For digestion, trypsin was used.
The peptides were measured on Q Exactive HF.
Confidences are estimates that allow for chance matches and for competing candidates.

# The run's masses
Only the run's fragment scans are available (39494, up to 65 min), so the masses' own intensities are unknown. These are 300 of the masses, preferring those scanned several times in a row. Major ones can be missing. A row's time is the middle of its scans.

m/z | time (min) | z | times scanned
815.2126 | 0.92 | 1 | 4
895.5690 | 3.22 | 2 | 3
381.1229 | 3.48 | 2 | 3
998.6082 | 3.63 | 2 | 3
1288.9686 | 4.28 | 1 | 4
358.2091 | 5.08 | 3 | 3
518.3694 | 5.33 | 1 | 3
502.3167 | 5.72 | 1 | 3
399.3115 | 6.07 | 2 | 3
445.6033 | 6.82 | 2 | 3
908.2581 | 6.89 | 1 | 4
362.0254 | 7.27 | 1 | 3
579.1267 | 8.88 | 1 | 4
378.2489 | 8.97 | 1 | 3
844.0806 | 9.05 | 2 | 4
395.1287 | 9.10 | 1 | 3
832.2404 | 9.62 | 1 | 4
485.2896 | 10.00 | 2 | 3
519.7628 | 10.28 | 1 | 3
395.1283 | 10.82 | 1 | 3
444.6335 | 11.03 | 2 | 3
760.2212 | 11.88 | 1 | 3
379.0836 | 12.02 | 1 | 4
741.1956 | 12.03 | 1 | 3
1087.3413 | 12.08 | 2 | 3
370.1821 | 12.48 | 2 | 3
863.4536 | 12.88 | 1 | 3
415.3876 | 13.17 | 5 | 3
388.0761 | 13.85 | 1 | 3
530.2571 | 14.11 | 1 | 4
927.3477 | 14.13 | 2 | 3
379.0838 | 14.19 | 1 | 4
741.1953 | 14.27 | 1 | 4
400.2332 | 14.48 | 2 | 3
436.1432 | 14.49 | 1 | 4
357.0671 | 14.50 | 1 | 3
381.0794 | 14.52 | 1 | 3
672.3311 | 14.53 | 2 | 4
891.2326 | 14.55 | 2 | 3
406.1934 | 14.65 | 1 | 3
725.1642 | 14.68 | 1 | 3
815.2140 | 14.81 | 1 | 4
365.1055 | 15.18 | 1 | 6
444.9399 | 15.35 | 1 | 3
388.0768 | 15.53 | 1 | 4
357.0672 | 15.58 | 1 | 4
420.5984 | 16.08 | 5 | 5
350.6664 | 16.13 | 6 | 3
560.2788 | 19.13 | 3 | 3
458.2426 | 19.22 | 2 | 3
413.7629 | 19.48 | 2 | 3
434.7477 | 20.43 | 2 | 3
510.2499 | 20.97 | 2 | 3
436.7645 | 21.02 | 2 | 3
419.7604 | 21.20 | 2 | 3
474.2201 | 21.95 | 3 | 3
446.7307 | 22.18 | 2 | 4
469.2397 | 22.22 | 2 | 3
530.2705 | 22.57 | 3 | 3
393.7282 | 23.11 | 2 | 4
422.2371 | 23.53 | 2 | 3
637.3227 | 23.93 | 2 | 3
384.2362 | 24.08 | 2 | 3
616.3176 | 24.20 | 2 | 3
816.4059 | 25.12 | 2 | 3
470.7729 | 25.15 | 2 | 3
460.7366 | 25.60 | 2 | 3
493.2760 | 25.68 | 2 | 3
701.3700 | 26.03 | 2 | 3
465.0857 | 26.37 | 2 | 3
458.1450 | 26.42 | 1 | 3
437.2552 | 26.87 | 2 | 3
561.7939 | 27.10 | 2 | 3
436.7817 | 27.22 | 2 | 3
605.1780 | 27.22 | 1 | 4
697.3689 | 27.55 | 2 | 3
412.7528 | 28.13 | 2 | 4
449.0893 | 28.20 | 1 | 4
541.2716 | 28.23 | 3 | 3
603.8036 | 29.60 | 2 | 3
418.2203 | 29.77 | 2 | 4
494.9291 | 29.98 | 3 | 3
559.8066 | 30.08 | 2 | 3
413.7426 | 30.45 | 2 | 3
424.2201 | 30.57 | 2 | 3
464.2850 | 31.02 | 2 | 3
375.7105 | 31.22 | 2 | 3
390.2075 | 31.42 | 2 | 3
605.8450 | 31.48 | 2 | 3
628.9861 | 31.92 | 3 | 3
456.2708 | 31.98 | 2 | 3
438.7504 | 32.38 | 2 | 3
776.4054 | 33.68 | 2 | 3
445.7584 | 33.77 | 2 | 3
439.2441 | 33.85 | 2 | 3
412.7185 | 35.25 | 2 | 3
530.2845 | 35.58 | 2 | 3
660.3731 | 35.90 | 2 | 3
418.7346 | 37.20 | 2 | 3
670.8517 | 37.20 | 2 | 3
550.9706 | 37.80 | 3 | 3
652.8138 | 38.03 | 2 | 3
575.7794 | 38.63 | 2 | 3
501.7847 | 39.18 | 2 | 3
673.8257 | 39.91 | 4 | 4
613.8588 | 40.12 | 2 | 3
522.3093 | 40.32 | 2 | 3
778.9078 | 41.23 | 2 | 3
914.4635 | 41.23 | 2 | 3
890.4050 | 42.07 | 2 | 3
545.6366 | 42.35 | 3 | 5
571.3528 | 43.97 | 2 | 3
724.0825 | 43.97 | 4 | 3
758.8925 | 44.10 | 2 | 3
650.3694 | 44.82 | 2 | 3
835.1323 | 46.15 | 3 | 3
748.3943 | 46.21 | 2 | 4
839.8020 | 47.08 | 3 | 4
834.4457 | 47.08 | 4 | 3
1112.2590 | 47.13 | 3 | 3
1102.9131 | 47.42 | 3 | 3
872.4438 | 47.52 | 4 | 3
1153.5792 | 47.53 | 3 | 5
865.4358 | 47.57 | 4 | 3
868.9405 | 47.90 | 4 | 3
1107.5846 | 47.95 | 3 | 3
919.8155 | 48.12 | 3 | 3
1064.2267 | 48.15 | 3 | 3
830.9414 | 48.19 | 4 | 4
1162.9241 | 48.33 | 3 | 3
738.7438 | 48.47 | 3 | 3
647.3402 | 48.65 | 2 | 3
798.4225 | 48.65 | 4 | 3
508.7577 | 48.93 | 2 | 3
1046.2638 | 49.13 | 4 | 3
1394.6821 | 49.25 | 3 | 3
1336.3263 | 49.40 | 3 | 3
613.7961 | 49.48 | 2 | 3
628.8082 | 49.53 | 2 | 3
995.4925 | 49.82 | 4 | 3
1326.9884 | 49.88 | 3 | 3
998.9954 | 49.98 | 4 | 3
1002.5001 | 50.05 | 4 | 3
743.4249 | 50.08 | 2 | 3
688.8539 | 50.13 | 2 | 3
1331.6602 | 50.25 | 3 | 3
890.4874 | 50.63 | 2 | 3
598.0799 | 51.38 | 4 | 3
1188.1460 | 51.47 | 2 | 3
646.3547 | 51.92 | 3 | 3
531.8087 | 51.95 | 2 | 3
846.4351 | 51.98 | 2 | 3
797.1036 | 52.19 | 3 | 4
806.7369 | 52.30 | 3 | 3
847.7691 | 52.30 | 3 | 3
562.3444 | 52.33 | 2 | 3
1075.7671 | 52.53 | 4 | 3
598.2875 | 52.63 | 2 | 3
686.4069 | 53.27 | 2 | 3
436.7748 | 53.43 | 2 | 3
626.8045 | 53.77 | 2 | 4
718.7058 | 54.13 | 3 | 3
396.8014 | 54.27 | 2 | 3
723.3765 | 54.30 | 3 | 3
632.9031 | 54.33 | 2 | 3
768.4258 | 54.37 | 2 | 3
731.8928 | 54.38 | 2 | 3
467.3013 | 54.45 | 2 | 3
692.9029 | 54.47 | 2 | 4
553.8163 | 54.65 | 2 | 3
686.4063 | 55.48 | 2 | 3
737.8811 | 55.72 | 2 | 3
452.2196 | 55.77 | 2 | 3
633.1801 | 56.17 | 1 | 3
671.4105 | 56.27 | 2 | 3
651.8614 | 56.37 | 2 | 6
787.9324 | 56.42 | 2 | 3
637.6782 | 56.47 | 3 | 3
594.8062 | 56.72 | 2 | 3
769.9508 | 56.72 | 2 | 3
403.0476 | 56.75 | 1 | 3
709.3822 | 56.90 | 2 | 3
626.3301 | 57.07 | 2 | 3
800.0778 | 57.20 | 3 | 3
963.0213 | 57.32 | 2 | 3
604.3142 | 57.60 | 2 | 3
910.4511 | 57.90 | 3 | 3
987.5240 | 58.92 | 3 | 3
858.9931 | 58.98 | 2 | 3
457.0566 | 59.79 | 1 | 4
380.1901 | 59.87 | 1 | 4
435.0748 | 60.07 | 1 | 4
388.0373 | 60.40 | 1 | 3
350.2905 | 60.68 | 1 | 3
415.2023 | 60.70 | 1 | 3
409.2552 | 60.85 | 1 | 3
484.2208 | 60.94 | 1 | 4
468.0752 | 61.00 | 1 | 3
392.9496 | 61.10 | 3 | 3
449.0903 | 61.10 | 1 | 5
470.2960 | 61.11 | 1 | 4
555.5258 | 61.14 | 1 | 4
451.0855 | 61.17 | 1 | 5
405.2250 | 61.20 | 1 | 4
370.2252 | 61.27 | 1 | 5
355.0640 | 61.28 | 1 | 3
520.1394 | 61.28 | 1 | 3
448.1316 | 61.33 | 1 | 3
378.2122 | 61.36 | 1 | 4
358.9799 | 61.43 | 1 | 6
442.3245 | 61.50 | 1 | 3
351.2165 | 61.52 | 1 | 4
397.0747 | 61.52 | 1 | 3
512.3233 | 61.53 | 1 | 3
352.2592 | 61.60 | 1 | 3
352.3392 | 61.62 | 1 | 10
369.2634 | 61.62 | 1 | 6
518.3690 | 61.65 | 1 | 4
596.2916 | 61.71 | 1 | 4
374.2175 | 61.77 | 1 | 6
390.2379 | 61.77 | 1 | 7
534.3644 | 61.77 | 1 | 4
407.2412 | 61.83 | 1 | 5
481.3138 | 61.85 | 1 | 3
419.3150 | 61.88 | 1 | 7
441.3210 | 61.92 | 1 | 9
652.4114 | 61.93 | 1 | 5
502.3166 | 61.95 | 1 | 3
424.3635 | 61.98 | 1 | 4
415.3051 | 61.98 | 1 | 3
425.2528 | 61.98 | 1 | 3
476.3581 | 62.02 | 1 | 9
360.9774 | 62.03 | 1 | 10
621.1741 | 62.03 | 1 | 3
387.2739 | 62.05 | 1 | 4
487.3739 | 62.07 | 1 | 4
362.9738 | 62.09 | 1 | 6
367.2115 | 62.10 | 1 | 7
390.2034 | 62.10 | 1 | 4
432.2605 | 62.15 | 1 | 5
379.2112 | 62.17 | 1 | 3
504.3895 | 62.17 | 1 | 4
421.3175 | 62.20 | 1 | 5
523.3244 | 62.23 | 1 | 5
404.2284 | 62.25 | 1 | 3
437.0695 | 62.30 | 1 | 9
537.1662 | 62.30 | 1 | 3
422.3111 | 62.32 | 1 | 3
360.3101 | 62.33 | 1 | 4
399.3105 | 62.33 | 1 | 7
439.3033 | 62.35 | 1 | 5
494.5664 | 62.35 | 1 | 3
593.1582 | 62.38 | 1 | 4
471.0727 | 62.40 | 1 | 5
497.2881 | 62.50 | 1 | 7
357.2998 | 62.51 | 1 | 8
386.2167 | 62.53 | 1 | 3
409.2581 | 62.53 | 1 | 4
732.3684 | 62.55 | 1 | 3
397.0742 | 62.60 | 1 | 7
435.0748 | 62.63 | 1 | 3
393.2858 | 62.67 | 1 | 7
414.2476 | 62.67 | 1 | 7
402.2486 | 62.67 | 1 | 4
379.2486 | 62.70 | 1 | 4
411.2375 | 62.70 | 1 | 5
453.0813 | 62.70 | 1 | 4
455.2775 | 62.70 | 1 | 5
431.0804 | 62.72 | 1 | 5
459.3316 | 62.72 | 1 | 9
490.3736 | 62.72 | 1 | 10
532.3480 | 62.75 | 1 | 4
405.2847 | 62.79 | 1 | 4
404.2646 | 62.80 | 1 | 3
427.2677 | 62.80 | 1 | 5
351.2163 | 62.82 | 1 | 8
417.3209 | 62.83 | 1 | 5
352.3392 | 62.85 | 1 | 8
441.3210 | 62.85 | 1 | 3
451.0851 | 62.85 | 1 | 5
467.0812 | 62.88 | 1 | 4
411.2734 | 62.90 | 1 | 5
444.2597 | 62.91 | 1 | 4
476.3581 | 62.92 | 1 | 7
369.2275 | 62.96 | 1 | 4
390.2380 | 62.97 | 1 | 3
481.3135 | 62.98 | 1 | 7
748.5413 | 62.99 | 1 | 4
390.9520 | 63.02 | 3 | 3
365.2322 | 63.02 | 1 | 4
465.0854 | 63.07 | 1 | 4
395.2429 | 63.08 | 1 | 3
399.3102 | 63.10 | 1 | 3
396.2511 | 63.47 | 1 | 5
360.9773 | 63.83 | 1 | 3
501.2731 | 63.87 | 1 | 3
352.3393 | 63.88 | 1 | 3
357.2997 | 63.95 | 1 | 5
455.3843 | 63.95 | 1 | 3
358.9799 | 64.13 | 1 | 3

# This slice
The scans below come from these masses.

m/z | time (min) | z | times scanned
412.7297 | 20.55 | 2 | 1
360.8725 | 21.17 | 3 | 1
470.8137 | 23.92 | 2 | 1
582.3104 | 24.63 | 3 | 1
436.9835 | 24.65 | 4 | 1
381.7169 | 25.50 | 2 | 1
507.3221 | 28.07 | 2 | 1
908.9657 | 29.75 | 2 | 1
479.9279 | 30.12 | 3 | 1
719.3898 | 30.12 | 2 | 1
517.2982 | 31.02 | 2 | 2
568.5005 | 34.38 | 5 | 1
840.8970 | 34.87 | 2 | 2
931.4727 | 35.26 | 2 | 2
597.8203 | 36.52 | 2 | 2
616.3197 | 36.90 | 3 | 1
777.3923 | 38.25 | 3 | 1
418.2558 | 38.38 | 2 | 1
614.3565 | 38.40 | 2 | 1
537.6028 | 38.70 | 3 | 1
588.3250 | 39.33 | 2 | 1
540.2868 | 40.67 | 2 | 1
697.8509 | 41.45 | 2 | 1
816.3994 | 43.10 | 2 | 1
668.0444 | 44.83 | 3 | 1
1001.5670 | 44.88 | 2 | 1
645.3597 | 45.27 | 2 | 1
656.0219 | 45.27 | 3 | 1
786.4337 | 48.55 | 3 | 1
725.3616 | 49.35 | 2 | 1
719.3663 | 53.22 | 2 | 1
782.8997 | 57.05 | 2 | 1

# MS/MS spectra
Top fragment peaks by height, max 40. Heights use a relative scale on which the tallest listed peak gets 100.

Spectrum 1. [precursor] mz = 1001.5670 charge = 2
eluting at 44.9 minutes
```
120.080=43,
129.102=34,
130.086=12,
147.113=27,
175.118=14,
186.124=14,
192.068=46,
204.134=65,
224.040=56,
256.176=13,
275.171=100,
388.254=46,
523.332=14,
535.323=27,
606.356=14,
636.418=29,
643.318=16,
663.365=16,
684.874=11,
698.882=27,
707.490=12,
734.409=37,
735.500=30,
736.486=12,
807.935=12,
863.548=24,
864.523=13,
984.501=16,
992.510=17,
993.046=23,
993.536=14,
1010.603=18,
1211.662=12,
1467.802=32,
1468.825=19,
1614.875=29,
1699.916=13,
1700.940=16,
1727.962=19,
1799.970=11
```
Ion assignments:
mz,ion
147.113,y1
204.134,y2
275.171,y3
388.254,y4
535.323,y5
606.356,y6
734.409,y8
992.510,y11
256.176,b2
523.332,b5
636.418,b6
735.500,b7
863.548,b8
1010.603,b9
663.365,b13²⁺
698.882,b14²⁺
1467.802,b15
1614.875,b16
807.935,b16²⁺
1727.962,b17
129.102,y1-H2O
130.086,y1-NH3
186.124,y2-H2O
707.490,a7
993.046,precursor-NH3²⁺
120.080,F immonium
Best match: VRAPVIVQFSNGGAAFIAGK
How sure: near certain, 99%

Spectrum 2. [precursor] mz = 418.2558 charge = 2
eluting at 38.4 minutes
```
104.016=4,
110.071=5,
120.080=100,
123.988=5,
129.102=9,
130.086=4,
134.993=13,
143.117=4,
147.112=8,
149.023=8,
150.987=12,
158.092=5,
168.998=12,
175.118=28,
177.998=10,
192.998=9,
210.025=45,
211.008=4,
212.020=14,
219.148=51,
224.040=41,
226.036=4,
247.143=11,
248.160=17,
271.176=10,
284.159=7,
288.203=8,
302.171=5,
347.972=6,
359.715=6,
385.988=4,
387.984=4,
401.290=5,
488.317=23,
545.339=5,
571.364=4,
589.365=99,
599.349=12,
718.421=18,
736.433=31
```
Ion assignments:
mz,ion
175.118,y1
288.203,y2
401.290,y3
488.317,y4
589.365,y5
736.433,y6
247.143,b2
158.092,y1-NH3
271.176,y2-NH3
718.421,y6-H2O
359.715,y6-H2O²⁺
219.148,a2
284.159,internal TSL-H2O
302.171,internal TSL
120.080,F immonium
Best match: VFTSLLR
How sure: near certain, 99%

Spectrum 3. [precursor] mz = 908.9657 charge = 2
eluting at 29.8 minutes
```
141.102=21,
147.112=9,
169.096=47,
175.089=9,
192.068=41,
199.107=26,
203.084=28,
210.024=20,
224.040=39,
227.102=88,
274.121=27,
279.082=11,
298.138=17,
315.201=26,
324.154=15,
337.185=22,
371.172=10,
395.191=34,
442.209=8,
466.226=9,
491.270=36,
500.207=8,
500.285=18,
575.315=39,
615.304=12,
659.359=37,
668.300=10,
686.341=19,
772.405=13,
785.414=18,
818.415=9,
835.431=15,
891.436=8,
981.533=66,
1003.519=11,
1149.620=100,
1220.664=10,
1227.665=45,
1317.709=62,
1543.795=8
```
Ion assignments:
mz,ion
147.112,y1
315.201,y3
500.285,y5
615.304,y6
686.341,y7
785.414,y8
981.533,y10
491.270,y10²⁺
1149.620,y12
575.315,y12²⁺
1220.664,y13
1317.709,y14
659.359,y14²⁺
1543.795,y16
772.405,y16²⁺
203.084,b2
274.121,b3
371.172,b4
668.300,b7
175.089,a2
141.102,internal AP-CO
169.096,internal AP
199.107,internal PE-CO
227.102,internal PE
298.138,internal APE
324.154,internal PEP
337.185,internal PAPA
395.191,internal APEP
Best match: MAAPEPAPAPVVADNAPAK
How sure: near certain, 99%

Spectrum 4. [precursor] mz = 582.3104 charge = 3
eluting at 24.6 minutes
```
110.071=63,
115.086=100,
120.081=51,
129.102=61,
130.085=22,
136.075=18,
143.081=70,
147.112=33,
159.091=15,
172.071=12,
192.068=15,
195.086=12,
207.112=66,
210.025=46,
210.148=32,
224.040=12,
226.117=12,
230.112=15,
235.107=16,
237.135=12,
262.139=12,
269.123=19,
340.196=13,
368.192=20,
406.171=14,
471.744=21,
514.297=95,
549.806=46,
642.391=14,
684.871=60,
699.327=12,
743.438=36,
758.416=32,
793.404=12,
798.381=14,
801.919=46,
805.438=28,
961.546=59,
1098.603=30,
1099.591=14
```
Ion assignments:
mz,ion
147.112,y1
514.297,y5
642.391,y6
961.546,y9
1098.603,y10
549.806,y10²⁺
684.871,y13²⁺
801.919,y15²⁺
143.081,b2
230.112,b3
129.102,y1-H2O
130.085,y1-NH3
793.404,y15-NH3²⁺
115.086,a2
172.071,internal GN
195.086,internal HG
207.112,internal SF-CO
235.107,internal SF
237.135,internal VH
269.123,internal PGN
368.192,internal PGNV
406.171,internal SFGN
110.071,H immonium
120.081,F immonium
136.075,Y immonium
Best match: AASFGNVHGVYKPGNVK
How sure: near certain, 99%

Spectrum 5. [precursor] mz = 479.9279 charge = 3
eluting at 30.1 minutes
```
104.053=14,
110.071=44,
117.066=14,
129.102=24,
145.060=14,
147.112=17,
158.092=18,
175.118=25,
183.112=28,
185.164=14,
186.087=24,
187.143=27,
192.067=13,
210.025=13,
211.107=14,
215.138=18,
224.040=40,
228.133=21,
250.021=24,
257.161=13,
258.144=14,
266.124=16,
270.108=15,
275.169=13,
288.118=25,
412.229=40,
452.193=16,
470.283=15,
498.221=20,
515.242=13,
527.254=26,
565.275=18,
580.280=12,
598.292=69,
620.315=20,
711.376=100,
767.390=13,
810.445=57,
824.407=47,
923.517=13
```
Ion assignments:
mz,ion
147.112,y1
275.169,y2
412.229,y3
527.254,y4
598.292,y5
711.376,y6
810.445,y7
228.133,b2
515.242,b5
129.102,y1-H2O
257.161,y2-H2O
258.144,y2-NH3
580.280,y5-H2O
211.107,b2-NH3
498.221,b5-NH3
158.092,internal NA-CO
186.087,internal NA
187.143,internal TL-CO
215.138,internal TL
266.124,internal HQ
270.108,internal ADT-H2O
288.118,internal ADT
110.071,H immonium
Best match: LNADTLVIADHQK
How sure: near certain, 99%

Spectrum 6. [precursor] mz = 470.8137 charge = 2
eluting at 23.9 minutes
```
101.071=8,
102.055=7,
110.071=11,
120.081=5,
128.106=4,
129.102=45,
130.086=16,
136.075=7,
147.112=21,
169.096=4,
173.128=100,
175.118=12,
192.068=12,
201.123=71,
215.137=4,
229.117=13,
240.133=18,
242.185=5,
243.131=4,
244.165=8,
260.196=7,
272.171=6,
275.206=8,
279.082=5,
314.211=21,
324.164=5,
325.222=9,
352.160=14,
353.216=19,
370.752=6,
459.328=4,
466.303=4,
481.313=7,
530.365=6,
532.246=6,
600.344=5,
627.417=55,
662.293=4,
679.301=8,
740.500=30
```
Ion assignments:
mz,ion
147.112,y1
275.206,y2
459.328,y4
530.365,y5
627.417,y6
740.500,y7
370.752,y7²⁺
201.123,b2
129.102,y1-H2O
130.086,y1-NH3
173.128,a2
169.096,internal PA
240.133,internal PAA
242.185,internal LK
353.216,internal LPAA
481.313,internal PAALK
Best match: TVLPAALKK
How sure: near certain, 99%

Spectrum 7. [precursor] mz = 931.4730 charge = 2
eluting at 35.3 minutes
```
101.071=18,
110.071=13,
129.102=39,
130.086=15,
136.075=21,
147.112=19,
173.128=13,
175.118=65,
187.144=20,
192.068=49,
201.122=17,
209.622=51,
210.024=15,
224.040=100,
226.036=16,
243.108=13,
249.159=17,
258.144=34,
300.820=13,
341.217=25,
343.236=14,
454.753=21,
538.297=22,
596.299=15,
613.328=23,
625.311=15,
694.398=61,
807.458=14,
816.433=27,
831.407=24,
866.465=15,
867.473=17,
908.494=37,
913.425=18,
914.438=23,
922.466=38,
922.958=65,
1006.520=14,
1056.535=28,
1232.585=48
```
Ion assignments:
mz,ion
175.118,y1
538.297,y4
694.398,y5
908.494,y7
625.311,y10²⁺
831.407,y14²⁺
201.122,b2
258.144,b3
613.328,b6
1232.585,y10-NH3
596.299,b6-NH3
173.128,a2
922.466,precursor-H2O²⁺
922.958,precursor-NH3²⁺
243.108,internal NQ
101.071,Q immonium
136.075,Y immonium
Best match: SLGINQPEDVDRYSLR
How sure: very likely, 90%

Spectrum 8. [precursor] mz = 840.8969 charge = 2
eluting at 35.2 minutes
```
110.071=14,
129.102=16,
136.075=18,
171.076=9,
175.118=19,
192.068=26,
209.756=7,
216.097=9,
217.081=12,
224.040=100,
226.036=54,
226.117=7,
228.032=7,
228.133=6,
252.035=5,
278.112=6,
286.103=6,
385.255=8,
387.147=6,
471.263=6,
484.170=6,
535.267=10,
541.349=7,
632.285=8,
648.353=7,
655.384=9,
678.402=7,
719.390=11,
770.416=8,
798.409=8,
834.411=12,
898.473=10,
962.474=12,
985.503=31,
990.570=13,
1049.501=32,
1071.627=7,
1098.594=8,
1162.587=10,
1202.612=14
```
Ion assignments:
mz,ion
175.118,y1
535.267,y4
648.353,y5
719.390,y6
834.411,y7
962.474,y8
1049.501,y9
1162.587,y10
217.081,b2
632.285,b6
471.263,y4-CH4SO
655.384,y6-CH4SO
770.416,y7-CH4SO
898.473,y8-CH4SO
985.503,y9-CH4SO
1098.594,y10-CH4SO
286.103,b3-H2O
387.147,b4-H2O
Best match: TDSTNLSQDALNM[Oxidation]VR
How sure: near certain, 99%

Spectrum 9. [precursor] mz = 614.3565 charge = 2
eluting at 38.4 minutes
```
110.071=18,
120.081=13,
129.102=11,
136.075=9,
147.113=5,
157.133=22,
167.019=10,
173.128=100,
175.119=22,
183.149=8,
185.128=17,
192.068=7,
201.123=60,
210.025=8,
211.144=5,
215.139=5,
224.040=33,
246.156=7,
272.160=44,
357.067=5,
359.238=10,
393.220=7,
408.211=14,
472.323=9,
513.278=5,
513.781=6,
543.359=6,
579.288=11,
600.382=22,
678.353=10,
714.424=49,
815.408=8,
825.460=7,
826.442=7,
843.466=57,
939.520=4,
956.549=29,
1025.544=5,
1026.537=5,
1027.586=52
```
Ion assignments:
mz,ion
175.119,y1
246.156,y2
359.238,y3
472.323,y4
543.359,y5
600.382,y6
714.424,y7
843.466,y8
956.549,y9
1027.586,y10
201.123,b2
272.160,b3
825.460,y8-H2O
826.442,y8-NH3
939.520,y9-NH3
173.128,a2
157.133,internal IA-CO
185.128,internal IA
Best match: SIALENGAILAR
How sure: near certain, 99%

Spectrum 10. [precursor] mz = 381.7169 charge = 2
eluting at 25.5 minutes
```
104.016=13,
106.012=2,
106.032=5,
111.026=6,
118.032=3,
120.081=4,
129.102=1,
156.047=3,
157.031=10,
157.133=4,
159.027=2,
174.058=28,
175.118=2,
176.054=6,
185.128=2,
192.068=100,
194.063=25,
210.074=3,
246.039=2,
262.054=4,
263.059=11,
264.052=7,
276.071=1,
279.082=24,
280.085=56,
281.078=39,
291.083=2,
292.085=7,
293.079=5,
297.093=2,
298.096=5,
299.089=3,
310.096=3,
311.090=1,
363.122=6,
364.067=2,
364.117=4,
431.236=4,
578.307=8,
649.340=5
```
Ion assignments:
mz,ion
175.118,y1
431.236,y4
578.307,y5
649.340,y6
185.128,b2
157.133,a2
120.081,F immonium
Best match: LAFANAR
How sure: likely, 70%
Lower-ranked matches: other - long shot, 30%

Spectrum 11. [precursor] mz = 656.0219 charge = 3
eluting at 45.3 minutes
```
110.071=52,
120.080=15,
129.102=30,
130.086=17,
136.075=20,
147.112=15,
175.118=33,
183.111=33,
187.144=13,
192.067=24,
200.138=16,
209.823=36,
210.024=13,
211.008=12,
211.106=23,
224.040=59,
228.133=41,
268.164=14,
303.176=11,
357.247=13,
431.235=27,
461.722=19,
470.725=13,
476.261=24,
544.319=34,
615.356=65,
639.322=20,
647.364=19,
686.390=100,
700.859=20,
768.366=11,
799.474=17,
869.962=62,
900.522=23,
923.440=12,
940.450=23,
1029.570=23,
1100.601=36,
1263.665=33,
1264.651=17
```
Ion assignments:
mz,ion
175.118,y1
303.176,y2
431.235,y3
544.319,y4
615.356,y5
686.390,y6
799.474,y7
900.522,y8
1029.570,y9
1100.601,y10
1263.665,y11
700.859,y12²⁺
869.962,y16²⁺
228.133,b2
211.106,b2-NH3
200.138,a2
268.164,internal PGL
476.261,internal PGLAH
639.322,internal PGLAHY
110.071,H immonium
136.075,Y immonium
Best match: INPGLAHYAETIAALQQR
How sure: near certain, 99%

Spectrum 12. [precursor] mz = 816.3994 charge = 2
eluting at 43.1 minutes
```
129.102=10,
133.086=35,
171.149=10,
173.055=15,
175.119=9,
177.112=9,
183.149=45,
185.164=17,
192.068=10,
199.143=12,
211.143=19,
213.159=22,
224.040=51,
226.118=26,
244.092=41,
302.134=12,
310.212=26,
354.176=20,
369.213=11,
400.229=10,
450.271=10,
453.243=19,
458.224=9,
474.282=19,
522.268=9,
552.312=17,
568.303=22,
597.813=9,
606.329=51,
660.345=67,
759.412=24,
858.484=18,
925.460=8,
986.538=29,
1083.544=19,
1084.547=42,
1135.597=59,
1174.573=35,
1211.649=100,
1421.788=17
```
Ion assignments:
mz,ion
1174.573,y10
173.055,b2
244.092,b3
458.224,b5
129.102,y1-H2O
Best match: DGALTPEEVQQVMSK
How sure: toss-up, 60%
Lower-ranked matches: other - toss-up, 40%

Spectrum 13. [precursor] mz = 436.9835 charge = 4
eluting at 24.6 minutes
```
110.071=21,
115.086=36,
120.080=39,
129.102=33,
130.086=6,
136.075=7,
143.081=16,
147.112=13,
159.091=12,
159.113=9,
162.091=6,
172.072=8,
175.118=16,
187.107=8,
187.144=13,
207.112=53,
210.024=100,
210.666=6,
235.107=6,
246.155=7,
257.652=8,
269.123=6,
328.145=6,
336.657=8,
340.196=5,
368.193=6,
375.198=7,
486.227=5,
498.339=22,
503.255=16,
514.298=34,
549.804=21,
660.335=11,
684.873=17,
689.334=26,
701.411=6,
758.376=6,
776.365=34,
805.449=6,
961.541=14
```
Same neutral mass as scan 4, in a different charge state and at about the same time. The peaks in common include that scan's b2, y1, y5, y9, y10²⁺ and y13²⁺.
Ion assignments:
mz,ion
147.112,y1
514.298,y5
257.652,y5²⁺
805.449,y7
961.541,y9
549.804,y10²⁺
684.873,y13²⁺
143.081,b2
129.102,y1-H2O
130.086,y1-NH3
115.086,a2
269.123,internal PGN
368.193,internal PGNV
110.071,H immonium
120.080,F immonium
136.075,Y immonium
Best match: AASFGNVHGVYKPGNVK
How sure: very likely, 90%

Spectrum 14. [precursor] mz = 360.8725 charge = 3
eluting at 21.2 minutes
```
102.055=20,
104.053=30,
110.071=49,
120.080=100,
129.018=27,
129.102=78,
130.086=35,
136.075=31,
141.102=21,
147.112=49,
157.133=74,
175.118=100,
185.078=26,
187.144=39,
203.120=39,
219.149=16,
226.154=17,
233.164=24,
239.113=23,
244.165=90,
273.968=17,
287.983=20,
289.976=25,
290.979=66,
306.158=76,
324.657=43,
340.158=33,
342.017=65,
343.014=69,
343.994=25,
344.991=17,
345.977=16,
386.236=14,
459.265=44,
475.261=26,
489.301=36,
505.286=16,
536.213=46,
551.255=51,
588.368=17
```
Ion assignments:
mz,ion
147.112,y1
244.165,y2
386.236,y4
340.158,b3
129.102,y1-H2O
130.086,y1-NH3
226.154,y2-H2O
102.055,E immonium
110.071,H immonium
Best match: TTHILEAAPK
How sure: very likely, 90%

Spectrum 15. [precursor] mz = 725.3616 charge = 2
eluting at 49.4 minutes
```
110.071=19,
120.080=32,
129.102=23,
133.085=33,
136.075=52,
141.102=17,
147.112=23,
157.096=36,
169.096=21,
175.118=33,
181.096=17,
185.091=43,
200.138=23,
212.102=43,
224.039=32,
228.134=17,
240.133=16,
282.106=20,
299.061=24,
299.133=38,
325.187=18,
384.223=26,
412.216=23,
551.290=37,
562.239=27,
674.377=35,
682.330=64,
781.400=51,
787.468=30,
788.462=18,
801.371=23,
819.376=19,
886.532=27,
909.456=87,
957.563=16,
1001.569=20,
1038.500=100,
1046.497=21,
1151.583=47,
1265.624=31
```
Ion assignments:
mz,ion
175.118,y1
551.290,y4
682.330,y5
781.400,y6
909.456,y7
1038.500,y8
1151.583,y9
1265.624,y10
185.091,b2
299.133,b3
412.216,b4
282.106,b3-NH3
157.096,a2
384.223,a4
200.138,internal NL-CO
212.102,internal PN
228.134,internal NL
325.187,internal PNL
120.080,F immonium
Best match: SPNLEQVMTQFR
How sure: near certain, 99%
Probable second peptide in the scan: HGGFYLGSIGGPAAVLAQQSIK (3+), giving y1 147.112, b5 562.239, y6 674.377, y7 787.468, b8 819.376, y8 886.532, y9 957.563, b11 1046.497

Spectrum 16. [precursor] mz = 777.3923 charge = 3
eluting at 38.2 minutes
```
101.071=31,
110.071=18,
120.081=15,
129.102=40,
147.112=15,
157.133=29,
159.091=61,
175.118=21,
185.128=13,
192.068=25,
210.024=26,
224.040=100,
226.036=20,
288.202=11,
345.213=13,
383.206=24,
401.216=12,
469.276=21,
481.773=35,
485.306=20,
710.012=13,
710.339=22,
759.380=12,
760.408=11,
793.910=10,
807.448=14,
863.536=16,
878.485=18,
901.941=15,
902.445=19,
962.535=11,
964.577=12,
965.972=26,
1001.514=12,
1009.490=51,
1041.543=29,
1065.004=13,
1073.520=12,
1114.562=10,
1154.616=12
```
Ion assignments:
mz,ion
175.118,y1
288.202,y2
962.535,y7
481.773,y7²⁺
793.910,y12²⁺
901.941,y14²⁺
965.972,y16²⁺
1009.490,y17²⁺
1073.520,y18²⁺
185.128,b2
1065.004,y18-NH3²⁺
157.133,a2
101.071,Q immonium
110.071,H immonium
120.081,F immonium
902.445,y14²⁺ iso1
Best match: ALQSGASEC[+71.0371]HVVDLREEFIR
How sure: very likely, 90%
Probable second peptide in the scan: ITWLYAAHNPQLK (2+), giving y1 147.112, b3 401.216, y4 485.306, y7 807.448, y8 878.485, y9 1041.543

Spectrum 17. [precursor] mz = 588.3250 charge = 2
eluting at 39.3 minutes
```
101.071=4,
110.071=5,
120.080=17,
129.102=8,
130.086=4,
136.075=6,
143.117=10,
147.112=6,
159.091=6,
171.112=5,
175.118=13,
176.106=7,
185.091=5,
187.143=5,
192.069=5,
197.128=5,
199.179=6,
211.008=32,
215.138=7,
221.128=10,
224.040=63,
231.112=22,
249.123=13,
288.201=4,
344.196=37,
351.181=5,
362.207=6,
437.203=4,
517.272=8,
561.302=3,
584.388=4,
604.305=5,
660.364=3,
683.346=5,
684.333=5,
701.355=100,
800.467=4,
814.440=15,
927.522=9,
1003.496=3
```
Ion assignments:
mz,ion
175.118,y1
517.272,y5
604.305,y6
701.355,y7
351.181,y7²⁺
814.440,y8
927.522,y9
249.123,b2
362.207,b3
683.346,y7-H2O
684.333,y7-NH3
231.112,b2-H2O
344.196,b3-H2O
221.128,a2
185.091,internal PS
187.143,internal TI-CO
197.128,internal TI-H2O
215.138,internal TI
120.080,F immonium
Best match: FTILPSPTGSR
How sure: near certain, 99%

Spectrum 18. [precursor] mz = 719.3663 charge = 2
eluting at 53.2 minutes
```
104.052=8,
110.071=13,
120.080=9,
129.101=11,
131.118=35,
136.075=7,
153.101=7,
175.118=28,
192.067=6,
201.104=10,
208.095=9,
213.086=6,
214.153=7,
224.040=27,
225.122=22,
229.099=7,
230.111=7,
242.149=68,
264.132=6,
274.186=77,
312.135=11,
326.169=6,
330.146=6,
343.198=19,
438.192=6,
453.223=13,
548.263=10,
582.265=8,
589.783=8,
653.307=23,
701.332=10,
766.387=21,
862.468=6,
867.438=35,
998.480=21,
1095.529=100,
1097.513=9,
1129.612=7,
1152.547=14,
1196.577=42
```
Ion assignments:
mz,ion
175.118,y1
453.223,y3
582.265,y4
653.307,y5
766.387,y6
867.438,y7
998.480,y8
1095.529,y9
548.263,y9²⁺
1196.577,y10
242.149,b2
343.198,b3
589.783,y10-H2O²⁺
225.122,b2-NH3
326.169,b3-NH3
214.153,a2
201.104,internal PM-CO
229.099,internal PM
230.111,internal QT
312.135,internal TPM-H2O
330.146,internal TPM
104.052,M immonium
120.080,F immonium
Best match: LQTPMTLAEFMR
How sure: near certain, 99%

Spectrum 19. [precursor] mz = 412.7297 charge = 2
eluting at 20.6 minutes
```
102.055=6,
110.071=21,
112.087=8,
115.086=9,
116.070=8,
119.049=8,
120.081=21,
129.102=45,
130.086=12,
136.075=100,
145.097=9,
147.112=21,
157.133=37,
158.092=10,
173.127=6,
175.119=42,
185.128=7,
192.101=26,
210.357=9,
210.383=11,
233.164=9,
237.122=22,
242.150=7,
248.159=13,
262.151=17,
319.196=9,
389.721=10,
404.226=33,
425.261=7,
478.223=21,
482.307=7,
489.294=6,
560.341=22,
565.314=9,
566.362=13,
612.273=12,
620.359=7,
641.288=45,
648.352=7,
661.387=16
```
Ion assignments:
mz,ion
147.112,y1
248.159,y2
319.196,y3
560.341,y6
661.387,y7
129.102,y1-H2O
130.086,y1-NH3
237.122,a2
242.150,internal AGL
136.075,Y immonium
Best match: YTAGLATK
How sure: near certain, 99%

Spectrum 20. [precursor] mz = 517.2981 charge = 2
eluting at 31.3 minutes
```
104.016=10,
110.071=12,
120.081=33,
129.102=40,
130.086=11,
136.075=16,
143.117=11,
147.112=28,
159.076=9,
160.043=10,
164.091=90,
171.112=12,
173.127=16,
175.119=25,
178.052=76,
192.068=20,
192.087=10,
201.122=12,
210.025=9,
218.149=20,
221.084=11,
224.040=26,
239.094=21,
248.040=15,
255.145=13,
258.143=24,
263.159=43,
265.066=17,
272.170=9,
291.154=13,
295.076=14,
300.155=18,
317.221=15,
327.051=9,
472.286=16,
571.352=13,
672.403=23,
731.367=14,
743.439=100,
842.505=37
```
Ion assignments:
mz,ion
147.112,y1
258.143,b2
472.286,b4
129.102,y1-H2O
130.086,y1-NH3
Best match: KELTKTEGK
How sure: long shot, 35%
Lower-ranked matches: other - likely, 65%

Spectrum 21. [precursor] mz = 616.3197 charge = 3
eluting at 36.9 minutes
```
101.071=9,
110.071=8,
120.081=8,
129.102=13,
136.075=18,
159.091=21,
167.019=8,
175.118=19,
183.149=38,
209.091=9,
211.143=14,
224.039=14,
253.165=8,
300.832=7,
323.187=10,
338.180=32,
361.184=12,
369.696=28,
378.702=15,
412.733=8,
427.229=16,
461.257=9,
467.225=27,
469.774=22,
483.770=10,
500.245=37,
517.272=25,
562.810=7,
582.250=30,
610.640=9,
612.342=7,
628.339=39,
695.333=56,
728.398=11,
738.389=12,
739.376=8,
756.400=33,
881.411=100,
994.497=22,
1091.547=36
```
Ion assignments:
mz,ion
175.118,y1
338.180,y2
467.225,y3
582.250,y4
695.333,y5
881.411,y6
994.497,y7
1091.547,y8
500.245,b4
628.339,b5
756.400,b6
378.702,b6²⁺
427.229,b7²⁺
483.770,b8²⁺
253.165,b2-NH3
738.389,b6-H2O
739.376,b6-NH3
369.696,b6-H2O²⁺
728.398,a6
610.640,precursor-NH3³⁺
183.149,internal PL-CO
211.143,internal PL
101.071,Q immonium
136.075,Y immonium
159.091,W immonium
Best match: LRDDKQPLWLDEYR
How sure: near certain, 99%

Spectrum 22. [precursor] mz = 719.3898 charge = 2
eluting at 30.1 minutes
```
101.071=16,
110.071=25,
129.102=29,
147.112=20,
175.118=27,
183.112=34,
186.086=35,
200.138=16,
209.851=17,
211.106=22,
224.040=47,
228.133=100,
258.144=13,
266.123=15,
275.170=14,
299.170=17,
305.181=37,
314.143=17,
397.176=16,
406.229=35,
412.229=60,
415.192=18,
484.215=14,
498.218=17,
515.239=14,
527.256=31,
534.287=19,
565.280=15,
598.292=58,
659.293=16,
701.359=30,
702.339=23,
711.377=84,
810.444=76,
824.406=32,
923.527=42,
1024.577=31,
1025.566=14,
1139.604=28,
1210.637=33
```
Same neutral mass as scan 5, in a different charge state and at about the same time. Shared peaks include that scan's b5, y1, y2, y3, y4, y5, y6 and y7.
Ion assignments:
mz,ion
147.112,y1
275.170,y2
412.229,y3
527.256,y4
598.292,y5
711.377,y6
810.444,y7
923.527,y8
1024.577,y9
1139.604,y10
1210.637,y11
228.133,b2
299.170,b3
515.239,b5
129.102,y1-H2O
258.144,y2-NH3
211.106,b2-NH3
498.218,b5-NH3
200.138,a2
186.086,internal NA
266.123,internal HQ
101.071,Q immonium
110.071,H immonium
Best match: LNADTLVIADHQK
How sure: near certain, 99%

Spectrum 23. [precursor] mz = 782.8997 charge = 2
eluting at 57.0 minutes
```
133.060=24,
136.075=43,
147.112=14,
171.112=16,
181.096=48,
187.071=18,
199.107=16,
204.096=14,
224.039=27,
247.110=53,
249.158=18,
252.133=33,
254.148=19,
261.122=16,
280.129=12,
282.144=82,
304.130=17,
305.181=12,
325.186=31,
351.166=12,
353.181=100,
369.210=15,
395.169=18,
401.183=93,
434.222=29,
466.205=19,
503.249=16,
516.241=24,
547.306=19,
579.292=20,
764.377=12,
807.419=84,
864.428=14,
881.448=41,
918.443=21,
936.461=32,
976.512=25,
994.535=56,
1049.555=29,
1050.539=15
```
Ion assignments:
mz,ion
147.112,y1
305.181,y3
434.222,y4
547.306,y5
807.419,y7
936.461,y8
1049.555,y9
282.144,b3
353.181,b4
516.241,b5
918.443,y8-H2O
254.148,a3
325.186,a4
171.112,internal AV
261.122,internal PY
503.249,internal YLEP
136.075,Y immonium
Best match: [Gln->pyro-Glu]-QAVAYLEPYIEASK
How sure: near certain, 99%

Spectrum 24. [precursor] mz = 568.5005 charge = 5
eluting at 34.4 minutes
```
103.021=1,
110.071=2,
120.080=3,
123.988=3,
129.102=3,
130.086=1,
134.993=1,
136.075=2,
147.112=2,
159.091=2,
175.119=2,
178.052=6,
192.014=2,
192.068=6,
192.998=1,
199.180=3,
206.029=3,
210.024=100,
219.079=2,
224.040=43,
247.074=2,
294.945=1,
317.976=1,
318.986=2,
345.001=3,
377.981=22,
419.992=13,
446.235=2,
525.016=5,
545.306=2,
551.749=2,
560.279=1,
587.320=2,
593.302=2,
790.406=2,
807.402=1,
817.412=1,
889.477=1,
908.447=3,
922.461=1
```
Ion assignments: -
Best match: not identified

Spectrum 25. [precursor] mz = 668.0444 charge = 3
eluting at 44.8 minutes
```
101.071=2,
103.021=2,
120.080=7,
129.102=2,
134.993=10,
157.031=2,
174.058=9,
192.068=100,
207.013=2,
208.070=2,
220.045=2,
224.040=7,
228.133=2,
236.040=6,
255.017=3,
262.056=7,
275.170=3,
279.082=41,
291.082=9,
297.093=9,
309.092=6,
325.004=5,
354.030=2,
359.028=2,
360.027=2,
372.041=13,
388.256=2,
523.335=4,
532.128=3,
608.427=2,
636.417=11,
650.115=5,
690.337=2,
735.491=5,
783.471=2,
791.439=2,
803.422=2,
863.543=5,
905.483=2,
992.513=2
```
The same neutral mass as scan 1, in a different charge state and at about the same time. Recurring here: that scan's b5, b6, b7, b8, y3, y4 and y11.
Ion assignments:
mz,ion
275.170,y3
388.256,y4
791.439,y9
905.483,y10
992.513,y11
523.335,b5
636.417,b6
735.491,b7
863.543,b8
129.102,y1-H2O
120.080,b2-NH3²⁺
608.427,a6
101.071,Q immonium
Best match: VRAPVIVQFSNGGAAFIAGK
How sure: very likely, 90%

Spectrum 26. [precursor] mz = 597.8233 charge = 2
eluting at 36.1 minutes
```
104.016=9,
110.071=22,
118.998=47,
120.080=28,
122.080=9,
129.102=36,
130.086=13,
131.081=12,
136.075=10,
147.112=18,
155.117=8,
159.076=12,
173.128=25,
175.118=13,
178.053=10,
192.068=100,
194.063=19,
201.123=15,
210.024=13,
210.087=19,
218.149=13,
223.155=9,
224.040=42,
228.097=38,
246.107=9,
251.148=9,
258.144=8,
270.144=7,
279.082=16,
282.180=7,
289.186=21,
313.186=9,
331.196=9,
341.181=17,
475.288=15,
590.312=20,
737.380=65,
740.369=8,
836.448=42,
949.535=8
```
Ion assignments:
mz,ion
147.112,y1
218.149,y2
289.186,y3
475.288,y5
590.312,y6
737.380,y7
836.448,y8
949.535,y9
159.076,b2
246.107,b3
129.102,y1-H2O
130.086,y1-NH3
201.123,y2-NH3
228.097,b3-H2O
341.181,b4-H2O
131.081,a2
258.144,internal SVA
120.080,F immonium
Best match: ASSLVFDSVAAK
How sure: near certain, 99%

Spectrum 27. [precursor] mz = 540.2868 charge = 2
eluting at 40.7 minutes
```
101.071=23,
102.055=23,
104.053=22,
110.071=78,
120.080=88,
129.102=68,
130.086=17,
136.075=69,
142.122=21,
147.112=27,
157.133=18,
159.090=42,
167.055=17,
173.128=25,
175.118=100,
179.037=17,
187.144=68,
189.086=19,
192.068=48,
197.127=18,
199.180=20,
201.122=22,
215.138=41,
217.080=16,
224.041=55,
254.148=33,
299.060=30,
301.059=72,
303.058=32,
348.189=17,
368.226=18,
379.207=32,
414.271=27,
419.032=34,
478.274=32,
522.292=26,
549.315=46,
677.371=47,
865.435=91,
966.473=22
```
Ion assignments:
mz,ion
175.118,y1
379.207,y3
478.274,y4
549.315,y5
677.371,y6
865.435,y8
966.473,y9
215.138,b2
197.127,b2-H2O
254.148,b3-H2O
187.144,a2
101.071,Q immonium
104.053,M immonium
120.080,F immonium
Best match: LTGMQAVFGR
How sure: near certain, 99%

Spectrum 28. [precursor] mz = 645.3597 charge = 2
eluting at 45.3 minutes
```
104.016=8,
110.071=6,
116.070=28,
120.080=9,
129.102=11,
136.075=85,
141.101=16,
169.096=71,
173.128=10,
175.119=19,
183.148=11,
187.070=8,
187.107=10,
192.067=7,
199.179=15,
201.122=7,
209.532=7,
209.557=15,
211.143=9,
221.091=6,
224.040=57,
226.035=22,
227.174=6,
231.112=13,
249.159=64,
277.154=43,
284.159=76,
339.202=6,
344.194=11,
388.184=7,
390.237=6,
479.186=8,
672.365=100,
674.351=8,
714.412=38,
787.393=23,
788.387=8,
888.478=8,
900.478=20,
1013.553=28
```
Ion assignments:
mz,ion
175.119,y1
672.365,y6
787.393,y7
900.478,y8
1013.553,y9
277.154,b2
390.237,b3
249.159,a2
141.101,internal PA-CO
169.096,internal PA
173.128,internal LS-CO
199.179,internal IL-CO
201.122,internal LS
227.174,internal IL
136.075,Y immonium
Best match: YILIDPALSER
How sure: very likely, 85%
Lower-ranked matches: other - long shot, 15%

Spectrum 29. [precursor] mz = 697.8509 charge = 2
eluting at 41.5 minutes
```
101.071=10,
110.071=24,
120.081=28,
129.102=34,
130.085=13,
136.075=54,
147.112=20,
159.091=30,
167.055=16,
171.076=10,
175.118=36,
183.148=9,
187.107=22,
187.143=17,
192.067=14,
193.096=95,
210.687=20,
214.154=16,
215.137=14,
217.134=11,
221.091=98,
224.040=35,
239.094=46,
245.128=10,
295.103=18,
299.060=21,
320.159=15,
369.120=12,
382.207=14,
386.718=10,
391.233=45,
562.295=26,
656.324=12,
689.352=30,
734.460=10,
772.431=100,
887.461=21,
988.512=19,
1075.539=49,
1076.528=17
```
Ion assignments:
mz,ion
147.112,y1
391.233,y3
562.295,y5
772.431,y7
386.718,y7²⁺
887.461,y8
988.512,y9
1075.539,y10
221.091,b2
320.159,b3
129.102,y1-H2O
130.085,y1-NH3
193.096,a2
187.107,internal VS
217.134,internal PF-CO
245.128,internal PF
382.207,internal PIGN
120.081,F immonium
136.075,Y immonium
Best match: GYVSTDPIGNPFK
How sure: near certain, 99%

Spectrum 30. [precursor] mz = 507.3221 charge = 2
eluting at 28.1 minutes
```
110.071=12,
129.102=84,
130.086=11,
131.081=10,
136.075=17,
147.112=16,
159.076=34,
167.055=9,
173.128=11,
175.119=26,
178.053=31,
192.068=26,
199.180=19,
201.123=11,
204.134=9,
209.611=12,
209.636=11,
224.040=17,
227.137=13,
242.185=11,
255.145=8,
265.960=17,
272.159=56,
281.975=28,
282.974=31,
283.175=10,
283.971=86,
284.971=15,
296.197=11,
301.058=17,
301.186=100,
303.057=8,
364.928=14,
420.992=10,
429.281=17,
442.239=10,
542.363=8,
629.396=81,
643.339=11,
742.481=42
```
Ion assignments:
mz,ion
147.112,y1
204.134,y2
301.186,y3
429.281,y4
542.363,y5
629.396,y6
742.481,y7
159.076,b2
272.159,b3
129.102,y1-H2O
130.086,y1-NH3
283.175,y3-H2O
131.081,a2
Best match: TGLISLKPGK
How sure: near certain, 99%

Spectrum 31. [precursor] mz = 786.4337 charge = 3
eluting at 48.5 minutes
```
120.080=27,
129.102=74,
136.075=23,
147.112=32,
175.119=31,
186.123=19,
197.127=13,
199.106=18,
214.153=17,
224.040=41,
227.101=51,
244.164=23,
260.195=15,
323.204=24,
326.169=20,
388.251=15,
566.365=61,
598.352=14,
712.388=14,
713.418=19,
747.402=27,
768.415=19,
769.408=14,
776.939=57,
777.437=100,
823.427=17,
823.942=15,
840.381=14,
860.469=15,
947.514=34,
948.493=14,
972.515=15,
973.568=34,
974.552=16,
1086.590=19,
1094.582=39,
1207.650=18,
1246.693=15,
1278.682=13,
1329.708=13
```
Ion assignments:
mz,ion
175.119,y1
747.402,y6
860.469,y7
947.514,y8
1094.582,y9
1207.650,y10
1278.682,y11
972.515,y18²⁺
1086.590,y20²⁺
186.123,b2
598.352,b6
712.388,b7
199.106,b4-NH3²⁺
1246.693,b13-NH3
120.080,F immonium
Best match: GKVELANPAAQALFSLSEDKIR
How sure: near certain, 99%

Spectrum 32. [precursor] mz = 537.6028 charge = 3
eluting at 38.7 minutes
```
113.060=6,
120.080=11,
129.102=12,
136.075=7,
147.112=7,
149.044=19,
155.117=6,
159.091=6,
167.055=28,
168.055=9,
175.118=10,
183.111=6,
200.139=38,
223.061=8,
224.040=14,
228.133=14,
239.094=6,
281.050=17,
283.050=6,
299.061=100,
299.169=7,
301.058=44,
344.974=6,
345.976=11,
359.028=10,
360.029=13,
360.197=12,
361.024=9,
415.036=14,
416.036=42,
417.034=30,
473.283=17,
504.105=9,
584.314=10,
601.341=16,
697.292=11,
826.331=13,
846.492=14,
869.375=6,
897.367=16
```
Ion assignments:
mz,ion
175.118,y1
360.197,y3
473.283,y4
601.341,y5
697.292,b5
826.331,b6
897.367,b7
584.314,y5-NH3
869.375,a7
120.080,F immonium
136.075,Y immonium
Best match: YRDFDEALQLANR
How sure: near certain, 99%

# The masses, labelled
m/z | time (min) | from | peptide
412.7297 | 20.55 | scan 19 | YTAGLATK
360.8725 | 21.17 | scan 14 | TTHILEAAPK
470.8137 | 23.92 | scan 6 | TVLPAALKK
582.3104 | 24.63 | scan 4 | AASFGNVHGVYKPGNVK
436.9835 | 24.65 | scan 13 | AASFGNVHGVYKPGNVK
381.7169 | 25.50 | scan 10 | LAFANAR (uncertain)
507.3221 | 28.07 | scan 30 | TGLISLKPGK
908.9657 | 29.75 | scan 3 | MAAPEPAPAPVVADNAPAK
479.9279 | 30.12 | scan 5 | LNADTLVIADHQK
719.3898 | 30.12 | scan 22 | LNADTLVIADHQK
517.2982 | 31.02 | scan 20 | KELTKTEGK (only a guess)
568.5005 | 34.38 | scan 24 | no label
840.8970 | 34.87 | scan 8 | TDSTNLSQDALNM[Oxidation]VR
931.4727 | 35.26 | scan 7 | SLGINQPEDVDRYSLR
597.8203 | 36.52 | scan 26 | ASSLVFDSVAAK
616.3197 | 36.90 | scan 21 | LRDDKQPLWLDEYR
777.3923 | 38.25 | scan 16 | ALQSGASEC[+71.0371]HVVDLREEFIR
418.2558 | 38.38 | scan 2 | VFTSLLR
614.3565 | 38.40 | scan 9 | SIALENGAILAR
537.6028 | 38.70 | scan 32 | YRDFDEALQLANR
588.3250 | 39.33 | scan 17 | FTILPSPTGSR
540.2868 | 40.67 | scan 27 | LTGMQAVFGR
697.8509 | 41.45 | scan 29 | GYVSTDPIGNPFK
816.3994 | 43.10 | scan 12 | DGALTPEEVQQVMSK (uncertain)
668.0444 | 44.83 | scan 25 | VRAPVIVQFSNGGAAFIAGK
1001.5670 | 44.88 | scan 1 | VRAPVIVQFSNGGAAFIAGK
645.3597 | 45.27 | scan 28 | YILIDPALSER
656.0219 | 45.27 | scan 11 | INPGLAHYAETIAALQQR
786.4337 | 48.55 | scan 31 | GKVELANPAAQALFSLSEDKIR
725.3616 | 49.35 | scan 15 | SPNLEQVMTQFR
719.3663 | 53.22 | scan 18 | LQTPMTLAEFMR
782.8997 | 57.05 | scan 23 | [Gln->pyro-Glu]-QAVAYLEPYIEASK